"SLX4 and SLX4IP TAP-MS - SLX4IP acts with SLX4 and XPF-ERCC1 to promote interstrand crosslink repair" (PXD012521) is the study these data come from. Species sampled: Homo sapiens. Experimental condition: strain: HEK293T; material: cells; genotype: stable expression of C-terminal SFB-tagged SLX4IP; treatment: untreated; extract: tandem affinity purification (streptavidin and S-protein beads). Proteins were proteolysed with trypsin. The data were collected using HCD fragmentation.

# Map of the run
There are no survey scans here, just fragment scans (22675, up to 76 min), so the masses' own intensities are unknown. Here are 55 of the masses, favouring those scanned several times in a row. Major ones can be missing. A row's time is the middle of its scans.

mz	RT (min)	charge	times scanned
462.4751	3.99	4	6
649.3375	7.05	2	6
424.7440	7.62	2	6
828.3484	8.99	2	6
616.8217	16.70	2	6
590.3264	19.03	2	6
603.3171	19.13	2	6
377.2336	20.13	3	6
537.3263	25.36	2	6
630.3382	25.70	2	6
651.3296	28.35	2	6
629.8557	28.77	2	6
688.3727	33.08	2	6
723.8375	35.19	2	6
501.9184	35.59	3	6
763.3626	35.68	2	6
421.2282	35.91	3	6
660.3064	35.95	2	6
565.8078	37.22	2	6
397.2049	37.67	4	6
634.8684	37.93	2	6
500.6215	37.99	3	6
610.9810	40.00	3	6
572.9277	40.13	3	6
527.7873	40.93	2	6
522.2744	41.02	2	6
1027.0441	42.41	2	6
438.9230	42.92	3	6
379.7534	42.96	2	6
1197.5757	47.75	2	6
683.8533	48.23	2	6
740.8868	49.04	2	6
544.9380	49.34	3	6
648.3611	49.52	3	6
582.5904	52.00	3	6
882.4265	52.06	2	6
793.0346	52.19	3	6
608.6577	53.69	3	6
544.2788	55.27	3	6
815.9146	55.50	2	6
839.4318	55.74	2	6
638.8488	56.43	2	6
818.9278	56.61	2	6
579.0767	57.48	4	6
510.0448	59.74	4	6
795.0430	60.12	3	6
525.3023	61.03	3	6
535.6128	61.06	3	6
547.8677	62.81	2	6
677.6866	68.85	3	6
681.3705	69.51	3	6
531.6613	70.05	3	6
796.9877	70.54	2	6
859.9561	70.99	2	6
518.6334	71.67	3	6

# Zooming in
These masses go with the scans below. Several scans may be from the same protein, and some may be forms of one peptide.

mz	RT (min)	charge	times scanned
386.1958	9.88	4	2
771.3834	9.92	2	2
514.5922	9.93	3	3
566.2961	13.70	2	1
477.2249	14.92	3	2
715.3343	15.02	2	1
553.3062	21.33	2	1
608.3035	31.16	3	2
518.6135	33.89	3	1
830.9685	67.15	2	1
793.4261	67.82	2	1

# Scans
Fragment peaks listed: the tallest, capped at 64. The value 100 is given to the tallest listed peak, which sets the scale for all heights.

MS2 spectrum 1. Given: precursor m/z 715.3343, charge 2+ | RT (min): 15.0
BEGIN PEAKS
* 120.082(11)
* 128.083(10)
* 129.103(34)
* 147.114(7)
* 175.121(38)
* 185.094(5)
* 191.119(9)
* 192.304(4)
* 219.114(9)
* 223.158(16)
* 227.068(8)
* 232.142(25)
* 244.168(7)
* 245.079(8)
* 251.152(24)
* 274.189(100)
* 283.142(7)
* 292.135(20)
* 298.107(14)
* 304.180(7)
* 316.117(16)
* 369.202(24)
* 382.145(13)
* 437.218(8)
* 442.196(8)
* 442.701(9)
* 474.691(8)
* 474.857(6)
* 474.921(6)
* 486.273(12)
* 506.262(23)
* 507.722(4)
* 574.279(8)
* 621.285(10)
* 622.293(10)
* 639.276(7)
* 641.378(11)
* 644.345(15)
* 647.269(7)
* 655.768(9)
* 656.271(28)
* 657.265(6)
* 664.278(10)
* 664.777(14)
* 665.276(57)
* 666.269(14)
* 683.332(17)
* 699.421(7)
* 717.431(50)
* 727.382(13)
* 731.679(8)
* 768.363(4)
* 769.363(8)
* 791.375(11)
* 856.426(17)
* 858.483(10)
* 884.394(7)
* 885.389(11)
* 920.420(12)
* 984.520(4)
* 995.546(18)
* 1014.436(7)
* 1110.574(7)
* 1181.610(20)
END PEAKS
Candidates, best first:
1) FAM(+31.99)KEM(+15.99)GTPDVR (prob. 0.90)
Source protein: Large ribosomal subunit protein eL31 (RPL31, P62899)
Peak assignments: 175.121 is y1 | 274.189 is y2 | 486.273 is y4 | 644.345 is y6 | 791.375 is y7 | 920.420 is y8 | 219.114 is b2 | 382.145 is b3 | 639.276 is b5 | 727.382 is y7-CH4SO | 856.426 is y8-CH4SO | 984.520 is y9-CH4SO | 621.285 is b5-H2O | 191.119 is a2 | 683.332 is precursor-CH4SO²⁺ | 120.082 is imm F

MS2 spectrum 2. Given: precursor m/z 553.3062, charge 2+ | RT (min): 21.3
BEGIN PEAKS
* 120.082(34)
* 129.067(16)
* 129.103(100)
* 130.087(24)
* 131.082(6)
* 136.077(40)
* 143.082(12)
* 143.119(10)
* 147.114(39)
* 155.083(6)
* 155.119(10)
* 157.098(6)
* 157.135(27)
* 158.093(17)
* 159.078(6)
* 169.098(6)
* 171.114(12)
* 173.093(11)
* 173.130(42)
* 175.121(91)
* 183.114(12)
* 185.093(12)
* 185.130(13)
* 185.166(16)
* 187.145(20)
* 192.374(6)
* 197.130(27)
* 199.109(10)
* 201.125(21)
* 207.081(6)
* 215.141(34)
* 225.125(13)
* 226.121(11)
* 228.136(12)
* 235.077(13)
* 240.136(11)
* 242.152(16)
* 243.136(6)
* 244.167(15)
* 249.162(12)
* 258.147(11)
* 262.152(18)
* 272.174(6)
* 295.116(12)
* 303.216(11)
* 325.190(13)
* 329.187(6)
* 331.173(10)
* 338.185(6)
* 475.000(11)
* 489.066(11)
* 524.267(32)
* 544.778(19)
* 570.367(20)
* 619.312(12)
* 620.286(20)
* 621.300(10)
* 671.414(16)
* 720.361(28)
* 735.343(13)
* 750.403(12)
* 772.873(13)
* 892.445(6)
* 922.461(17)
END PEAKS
Candidates, best first:
1) M(+15.99)STVTPNIVK (prob. 0.90)
Source protein: Tubulin monoglutamylase TTLL4 (TTLL4, Q14679)
Peak assignments: 147.114 is y1 | 570.367 is y5 | 671.414 is y6 | 235.077 is b2 | 129.103 is y1-H2O | 130.087 is y1-NH3 | 207.081 is a2 | 544.778 is precursor-NH3²⁺

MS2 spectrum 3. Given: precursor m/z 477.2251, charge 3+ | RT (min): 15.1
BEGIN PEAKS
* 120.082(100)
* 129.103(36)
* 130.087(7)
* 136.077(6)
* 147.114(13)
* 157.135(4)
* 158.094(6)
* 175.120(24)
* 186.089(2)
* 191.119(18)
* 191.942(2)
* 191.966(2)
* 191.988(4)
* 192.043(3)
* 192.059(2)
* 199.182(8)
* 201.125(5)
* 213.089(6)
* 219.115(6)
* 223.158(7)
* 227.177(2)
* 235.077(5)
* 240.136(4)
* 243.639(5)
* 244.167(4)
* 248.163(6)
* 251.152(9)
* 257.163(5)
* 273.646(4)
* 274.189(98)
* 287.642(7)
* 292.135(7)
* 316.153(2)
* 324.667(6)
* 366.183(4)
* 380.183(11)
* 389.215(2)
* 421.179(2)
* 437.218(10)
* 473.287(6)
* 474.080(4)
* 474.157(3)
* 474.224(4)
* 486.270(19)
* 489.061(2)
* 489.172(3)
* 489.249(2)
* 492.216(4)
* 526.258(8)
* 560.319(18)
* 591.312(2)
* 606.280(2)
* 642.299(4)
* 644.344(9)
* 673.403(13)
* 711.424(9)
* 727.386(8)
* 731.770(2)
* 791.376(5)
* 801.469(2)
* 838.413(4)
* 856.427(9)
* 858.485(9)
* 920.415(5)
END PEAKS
The same neutral mass as scan 1, in a different charge state and at about the same time. Recurring here: that scan's b2, y1, y2, y4, y6, y7 and y8.
Candidates, best first:
1) FAM(+31.99)KEM(+15.99)GTPDVR (prob. 0.85)
Source protein: Large ribosomal subunit protein eL31 (RPL31, P62899)
Peak assignments: 175.120 is y1 | 274.189 is y2 | 389.215 is y3 | 486.270 is y4 | 243.639 is y4²⁺ | 644.344 is y6 | 791.376 is y7 | 920.415 is y8 | 606.280 is y10²⁺ | 219.115 is b2 | 158.094 is y1-NH3 | 257.163 is y2-NH3 | 856.427 is y8-CH4SO | 191.119 is a2 | 213.089 is int(PD) | 235.077 is int(AM(+31.99)) | 292.135 is int(M(+31.99)K) | 421.179 is int(M(+31.99)KE) | 492.216 is int(AM(+31.99)KE) | 120.082 is imm F

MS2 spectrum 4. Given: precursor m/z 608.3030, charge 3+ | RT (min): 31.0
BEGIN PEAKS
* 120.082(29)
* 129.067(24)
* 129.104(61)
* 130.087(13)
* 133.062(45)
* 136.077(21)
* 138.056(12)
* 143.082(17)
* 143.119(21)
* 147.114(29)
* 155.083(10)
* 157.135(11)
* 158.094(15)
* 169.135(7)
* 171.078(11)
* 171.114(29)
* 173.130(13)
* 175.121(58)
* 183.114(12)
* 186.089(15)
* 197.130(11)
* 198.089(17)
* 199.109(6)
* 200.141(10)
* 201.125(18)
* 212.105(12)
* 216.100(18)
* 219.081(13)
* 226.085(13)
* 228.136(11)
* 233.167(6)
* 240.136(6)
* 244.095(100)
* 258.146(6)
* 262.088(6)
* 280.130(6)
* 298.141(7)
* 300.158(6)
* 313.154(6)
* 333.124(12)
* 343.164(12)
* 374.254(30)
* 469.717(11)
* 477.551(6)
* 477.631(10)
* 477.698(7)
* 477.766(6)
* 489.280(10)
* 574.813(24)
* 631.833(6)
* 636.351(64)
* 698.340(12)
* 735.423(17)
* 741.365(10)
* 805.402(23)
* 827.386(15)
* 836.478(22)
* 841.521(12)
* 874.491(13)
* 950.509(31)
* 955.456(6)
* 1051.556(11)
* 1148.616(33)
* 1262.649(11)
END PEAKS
Candidates, best first:
1) N(+0.98)QVAM(+15.99)NPTNTVFDAKR (prob. 0.95)
Source protein: Heat shock cognate 71 kDa protein (HSPA8, P11142)
Peak assignments: 175.121 is y1 | 374.254 is y3 | 489.280 is y4 | 636.351 is y5 | 735.423 is y6 | 836.478 is y7 | 950.509 is y8 | 1051.556 is y9 | 1148.616 is y10 | 574.813 is y10²⁺ | 1262.649 is y11 | 631.833 is y11²⁺ | 244.095 is b2 | 343.164 is b3 | 158.094 is y1-NH3 | 226.085 is b2-H2O | 216.100 is a2 | 143.119 is int(VA-CO) | 171.114 is int(VA) | 173.130 is int(TV-CO) | 183.114 is int(TV-H2O) | 199.109 is int(PT) | 200.141 is int(AK) | 201.125 is int(TV) | 212.105 is int(NP) | 219.081 is int(AM(+15.99)) | 228.136 is int(QV) | 262.088 is int(M(+15.99)N) | 313.154 is int(NPT) | 333.124 is int(AM(+15.99)N) | 120.082 is imm F

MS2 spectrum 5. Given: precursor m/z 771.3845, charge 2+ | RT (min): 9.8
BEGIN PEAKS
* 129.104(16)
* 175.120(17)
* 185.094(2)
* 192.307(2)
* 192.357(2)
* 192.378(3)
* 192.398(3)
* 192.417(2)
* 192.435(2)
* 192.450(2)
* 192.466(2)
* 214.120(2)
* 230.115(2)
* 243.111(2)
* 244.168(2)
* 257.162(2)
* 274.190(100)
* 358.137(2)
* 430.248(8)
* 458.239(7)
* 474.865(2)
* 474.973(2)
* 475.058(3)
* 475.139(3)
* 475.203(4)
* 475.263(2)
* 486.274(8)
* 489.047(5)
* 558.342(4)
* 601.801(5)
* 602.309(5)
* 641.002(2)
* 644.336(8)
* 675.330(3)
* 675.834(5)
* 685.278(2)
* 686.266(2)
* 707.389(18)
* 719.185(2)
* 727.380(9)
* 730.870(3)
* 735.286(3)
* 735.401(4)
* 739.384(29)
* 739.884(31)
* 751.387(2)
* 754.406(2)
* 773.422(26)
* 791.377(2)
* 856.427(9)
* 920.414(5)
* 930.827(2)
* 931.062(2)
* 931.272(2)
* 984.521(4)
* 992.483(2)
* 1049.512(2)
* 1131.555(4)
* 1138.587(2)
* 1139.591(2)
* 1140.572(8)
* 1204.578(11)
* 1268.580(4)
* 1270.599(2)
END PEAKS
Compared with scan 1, this peptide measures about 112.10 Da heavier. Shared peaks include scan 1's y1, y2, y4, y6, y7 and y8. Moved by the same mass: that scan's b5 to 751.387 (b6 here).
Candidates, best first:
1) KFAM(+15.99)KEM(+15.99)GTPDVR (prob. 0.99)
Source protein: Large ribosomal subunit protein eL31 (RPL31, P62899)
Peak assignments: 175.120 is y1 | 274.190 is y2 | 486.274 is y4 | 644.336 is y6 | 791.377 is y7 | 920.414 is y8 | 751.387 is b6 | 1268.580 is b11 | 257.162 is y2-NH3 | 727.380 is y7-CH4SO | 856.427 is y8-CH4SO | 984.521 is y9-CH4SO | 1131.555 is y10-CH4SO | 430.248 is b4-CH4SO | 558.342 is b5-CH4SO | 1204.578 is b11-CH4SO | 675.330 is b12-H2O²⁺ | 739.384 is precursor-CH4SO²⁺ | 739.884 is precursor-CH4SO²⁺ 13C

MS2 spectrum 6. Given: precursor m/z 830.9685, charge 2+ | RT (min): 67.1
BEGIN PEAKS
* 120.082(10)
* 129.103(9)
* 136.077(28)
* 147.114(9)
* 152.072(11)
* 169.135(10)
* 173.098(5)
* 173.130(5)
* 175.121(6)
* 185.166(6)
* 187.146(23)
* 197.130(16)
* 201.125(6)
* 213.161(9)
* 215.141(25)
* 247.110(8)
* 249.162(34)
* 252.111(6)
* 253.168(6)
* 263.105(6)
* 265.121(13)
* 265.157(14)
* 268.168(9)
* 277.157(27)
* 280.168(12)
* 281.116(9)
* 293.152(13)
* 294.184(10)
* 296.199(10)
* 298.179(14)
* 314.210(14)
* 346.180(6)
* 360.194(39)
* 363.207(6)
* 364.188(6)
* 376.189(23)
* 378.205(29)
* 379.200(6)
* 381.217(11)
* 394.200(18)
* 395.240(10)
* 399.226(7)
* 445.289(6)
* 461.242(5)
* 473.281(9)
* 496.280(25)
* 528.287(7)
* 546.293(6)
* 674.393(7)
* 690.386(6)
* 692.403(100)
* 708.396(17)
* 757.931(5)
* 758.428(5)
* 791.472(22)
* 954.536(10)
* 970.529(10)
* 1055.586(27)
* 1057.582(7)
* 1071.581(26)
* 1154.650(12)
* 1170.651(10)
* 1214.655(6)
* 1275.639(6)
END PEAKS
Candidates, best first: none found

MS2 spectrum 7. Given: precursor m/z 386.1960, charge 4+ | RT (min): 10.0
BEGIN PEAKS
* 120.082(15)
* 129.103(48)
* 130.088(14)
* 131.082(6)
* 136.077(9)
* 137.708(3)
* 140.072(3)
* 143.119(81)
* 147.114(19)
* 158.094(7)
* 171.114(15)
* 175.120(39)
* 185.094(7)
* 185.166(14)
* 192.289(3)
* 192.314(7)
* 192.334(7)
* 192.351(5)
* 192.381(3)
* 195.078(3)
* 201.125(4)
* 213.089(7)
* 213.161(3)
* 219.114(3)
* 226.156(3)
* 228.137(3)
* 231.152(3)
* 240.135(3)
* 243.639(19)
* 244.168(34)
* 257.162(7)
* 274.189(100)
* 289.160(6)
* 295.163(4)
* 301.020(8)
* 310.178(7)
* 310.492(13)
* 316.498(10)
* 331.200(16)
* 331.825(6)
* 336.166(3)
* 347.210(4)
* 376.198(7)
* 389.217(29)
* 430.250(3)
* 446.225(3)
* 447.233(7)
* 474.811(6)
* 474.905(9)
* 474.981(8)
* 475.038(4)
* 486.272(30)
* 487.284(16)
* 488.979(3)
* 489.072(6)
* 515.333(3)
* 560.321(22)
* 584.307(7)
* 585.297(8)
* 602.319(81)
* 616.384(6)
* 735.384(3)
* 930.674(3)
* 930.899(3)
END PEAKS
Same neutral mass as scan 5, at another charge and at about the same time. Shared peaks include scan 5's y1, y2 and y4.
Candidates, best first:
1) KFAM(+15.99)KEM(+15.99)GTPDVR (prob. 0.99)
Source protein: Large ribosomal subunit protein eL31 (RPL31, P62899)
Peak assignments: 175.120 is y1 | 274.189 is y2 | 389.217 is y3 | 486.272 is y4 | 243.639 is y4²⁺ | 347.210 is b3 | 376.198 is b6²⁺ | 158.094 is y1-NH3 | 257.162 is y2-NH3 | 430.250 is b4-CH4SO | 120.082 is imm F

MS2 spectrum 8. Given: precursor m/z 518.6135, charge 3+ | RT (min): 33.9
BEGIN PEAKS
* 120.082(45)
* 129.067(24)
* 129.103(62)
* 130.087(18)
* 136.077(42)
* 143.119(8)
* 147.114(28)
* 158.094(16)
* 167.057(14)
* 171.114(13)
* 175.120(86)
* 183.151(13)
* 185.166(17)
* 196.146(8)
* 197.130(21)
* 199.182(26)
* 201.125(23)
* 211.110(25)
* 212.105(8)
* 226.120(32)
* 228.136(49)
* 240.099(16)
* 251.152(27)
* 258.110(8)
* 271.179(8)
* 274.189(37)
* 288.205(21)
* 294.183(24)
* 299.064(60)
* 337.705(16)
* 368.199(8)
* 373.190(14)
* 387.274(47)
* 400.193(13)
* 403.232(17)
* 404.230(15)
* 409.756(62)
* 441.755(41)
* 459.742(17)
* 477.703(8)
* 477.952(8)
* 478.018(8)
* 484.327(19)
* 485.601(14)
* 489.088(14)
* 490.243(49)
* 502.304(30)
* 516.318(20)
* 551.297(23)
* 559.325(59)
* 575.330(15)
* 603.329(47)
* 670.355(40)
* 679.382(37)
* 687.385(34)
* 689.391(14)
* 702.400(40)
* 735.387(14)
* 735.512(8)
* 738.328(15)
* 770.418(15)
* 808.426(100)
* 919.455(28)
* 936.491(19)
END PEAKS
Candidates, best first:
1) EQLHLVM(+15.99)QGDVIR (prob. 0.99)
Source protein: Myb-binding protein 1A (MYBBP1A, Q9BQG0)
Peak assignments: 175.120 is y1 | 288.205 is y2 | 387.274 is y3 | 502.304 is y4 | 559.325 is y5 | 687.385 is y6 | 258.110 is b2 | 158.094 is y1-NH3 | 271.179 is y2-NH3 | 670.355 is y6-NH3 | 770.418 is y7-CH4SO | 240.099 is b2-H2O | 490.243 is b4-H2O | 603.329 is b5-H2O | 702.400 is b6-H2O
Likely also present: VQEYLEVR, 2+, precursor 518.28. Ions: 228.136 is b2 | 274.189 is y2 | 403.232 is y3 | 516.318 is y4 | 679.382 is y5 | 808.426 is y6 | 936.491 is y7

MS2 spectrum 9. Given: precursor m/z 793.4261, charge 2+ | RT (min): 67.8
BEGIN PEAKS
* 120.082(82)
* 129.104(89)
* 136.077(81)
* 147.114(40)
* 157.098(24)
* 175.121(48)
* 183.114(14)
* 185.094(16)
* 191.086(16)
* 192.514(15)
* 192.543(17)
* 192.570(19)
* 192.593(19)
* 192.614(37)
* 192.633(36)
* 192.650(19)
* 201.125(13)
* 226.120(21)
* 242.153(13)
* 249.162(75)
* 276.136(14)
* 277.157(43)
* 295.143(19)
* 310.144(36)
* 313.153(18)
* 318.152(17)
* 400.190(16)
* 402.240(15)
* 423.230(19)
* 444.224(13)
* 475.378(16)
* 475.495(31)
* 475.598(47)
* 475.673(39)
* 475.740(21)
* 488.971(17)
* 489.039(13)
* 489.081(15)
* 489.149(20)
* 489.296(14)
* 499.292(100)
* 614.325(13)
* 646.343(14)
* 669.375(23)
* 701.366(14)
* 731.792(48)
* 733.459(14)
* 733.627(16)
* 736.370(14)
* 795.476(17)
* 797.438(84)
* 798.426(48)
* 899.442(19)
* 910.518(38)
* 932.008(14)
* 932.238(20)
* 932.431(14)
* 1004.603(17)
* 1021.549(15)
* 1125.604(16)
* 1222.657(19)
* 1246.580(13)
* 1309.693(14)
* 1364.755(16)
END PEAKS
Candidates, best first:
1) LYSPSQIGAFVLM(+31.99)K (prob. 0.90)
Source protein: Stress-70 protein, mitochondrial (HSPA9, P38646)
Peak assignments: 147.114 is y1 | 310.144 is y2 | 423.230 is y3 | 669.375 is y5 | 797.438 is y7 | 910.518 is y8 | 1125.604 is y10 | 1222.657 is y11 | 1309.693 is y12 | 277.157 is b2 | 129.104 is y1-H2O | 1021.549 is y9-NH3 | 646.343 is y12-H2O²⁺ | 249.162 is a2 | 242.153 is int(IGA) | 276.136 is int(GAF) | 295.143 is int(PSQ-H2O) | 313.153 is int(PSQ) | 120.082 is imm F | 136.077 is imm Y

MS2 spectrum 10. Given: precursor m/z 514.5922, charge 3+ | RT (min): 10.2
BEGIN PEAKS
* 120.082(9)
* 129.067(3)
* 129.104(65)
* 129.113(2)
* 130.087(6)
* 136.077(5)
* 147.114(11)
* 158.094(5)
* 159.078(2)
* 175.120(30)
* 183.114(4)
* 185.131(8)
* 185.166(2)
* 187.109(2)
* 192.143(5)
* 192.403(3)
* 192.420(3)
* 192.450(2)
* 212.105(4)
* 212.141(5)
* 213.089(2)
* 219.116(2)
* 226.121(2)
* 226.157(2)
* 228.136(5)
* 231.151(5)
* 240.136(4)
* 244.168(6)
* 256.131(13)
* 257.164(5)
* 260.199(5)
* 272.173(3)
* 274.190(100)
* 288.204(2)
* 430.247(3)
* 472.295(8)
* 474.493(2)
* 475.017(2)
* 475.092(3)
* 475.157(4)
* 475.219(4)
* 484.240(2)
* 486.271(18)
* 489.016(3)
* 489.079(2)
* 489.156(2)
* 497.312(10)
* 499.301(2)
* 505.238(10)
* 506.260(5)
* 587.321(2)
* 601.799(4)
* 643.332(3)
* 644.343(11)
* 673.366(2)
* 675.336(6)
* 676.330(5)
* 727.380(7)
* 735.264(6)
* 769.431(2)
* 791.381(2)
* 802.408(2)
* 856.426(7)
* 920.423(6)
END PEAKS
The same neutral mass as scan 7, at another charge and at about the same time. The peaks in common include that scan's y1, y2 and y4.
Candidates, best first:
1) KFAM(+15.99)KEM(+15.99)GTPDVR (prob. 0.99)
Source protein: Large ribosomal subunit protein eL31 (RPL31, P62899)
Peak assignments: 175.120 is y1 | 274.190 is y2 | 486.271 is y4 | 587.321 is y5 | 644.343 is y6 | 791.381 is y7 | 920.423 is y8 | 158.094 is y1-NH3 | 257.164 is y2-NH3 | 727.380 is y7-CH4SO | 856.426 is y8-CH4SO | 430.247 is b4-CH4SO | 256.131 is int(GTP) | 120.082 is imm F | 129.113 is imm R

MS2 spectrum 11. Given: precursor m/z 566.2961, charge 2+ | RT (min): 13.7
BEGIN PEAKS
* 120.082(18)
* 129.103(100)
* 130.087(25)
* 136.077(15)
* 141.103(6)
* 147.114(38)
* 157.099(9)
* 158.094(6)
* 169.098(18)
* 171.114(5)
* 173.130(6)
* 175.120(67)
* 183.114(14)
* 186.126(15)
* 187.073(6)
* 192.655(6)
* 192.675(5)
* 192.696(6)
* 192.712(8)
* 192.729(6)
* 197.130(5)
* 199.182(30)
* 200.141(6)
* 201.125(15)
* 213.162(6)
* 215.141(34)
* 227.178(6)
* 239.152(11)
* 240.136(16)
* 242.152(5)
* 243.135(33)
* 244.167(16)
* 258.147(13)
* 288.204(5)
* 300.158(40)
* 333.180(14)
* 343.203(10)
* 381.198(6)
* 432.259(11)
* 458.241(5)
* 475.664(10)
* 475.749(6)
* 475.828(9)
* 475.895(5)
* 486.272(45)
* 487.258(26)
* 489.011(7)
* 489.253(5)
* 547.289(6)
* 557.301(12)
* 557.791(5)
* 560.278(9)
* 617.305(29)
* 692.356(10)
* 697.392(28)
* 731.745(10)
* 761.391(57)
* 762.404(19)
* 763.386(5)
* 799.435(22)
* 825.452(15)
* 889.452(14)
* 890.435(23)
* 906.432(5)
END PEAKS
Candidates, best first:
1) LEGAPATM(+15.99)TPK (prob. 0.35)
Source protein: Protein MCM10 homolog (MCM10, Q7L590), if the peptide is right
Peak assignments: 147.114 is y1 | 244.167 is y2 | 761.391 is y7 | 381.198 is y7²⁺ | 889.452 is y9 | 243.135 is b2 | 300.158 is b3 | 129.103 is y1-H2O | 130.087 is y1-NH3 | 697.392 is y7-CH4SO | 825.452 is y9-CH4SO | 215.141 is a2 | 240.136 is int(APA)

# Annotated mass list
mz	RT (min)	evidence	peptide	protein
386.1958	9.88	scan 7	KFAM(+15.99)KEM(+15.99)GTPDVR	RPL31
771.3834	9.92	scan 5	KFAM(+15.99)KEM(+15.99)GTPDVR	RPL31
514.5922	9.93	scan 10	KFAM(+15.99)KEM(+15.99)GTPDVR	RPL31
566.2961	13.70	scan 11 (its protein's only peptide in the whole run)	LEGAPATM(+15.99)TPK (only a guess)	MCM10, if the peptide is right (rests on one peptide)
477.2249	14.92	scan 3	FAM(+31.99)KEM(+15.99)GTPDVR	RPL31
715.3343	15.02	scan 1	FAM(+31.99)KEM(+15.99)GTPDVR	RPL31
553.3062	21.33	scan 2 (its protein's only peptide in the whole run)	M(+15.99)STVTPNIVK	TTLL4 (rests on one peptide)
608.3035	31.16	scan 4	N(+0.98)QVAM(+15.99)NPTNTVFDAKR	HSPA8
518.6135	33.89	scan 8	EQLHLVM(+15.99)QGDVIR	MYBBP1A
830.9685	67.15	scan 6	unknown	-
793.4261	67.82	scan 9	LYSPSQIGAFVLM(+31.99)K	HSPA9

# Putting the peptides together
- Scans 1, 3, 5, 7 and 10: 2 peptides of Large ribosomal subunit protein eL31 (RPL31, P62899). These scans cover residues 51-63 of its 125 residues.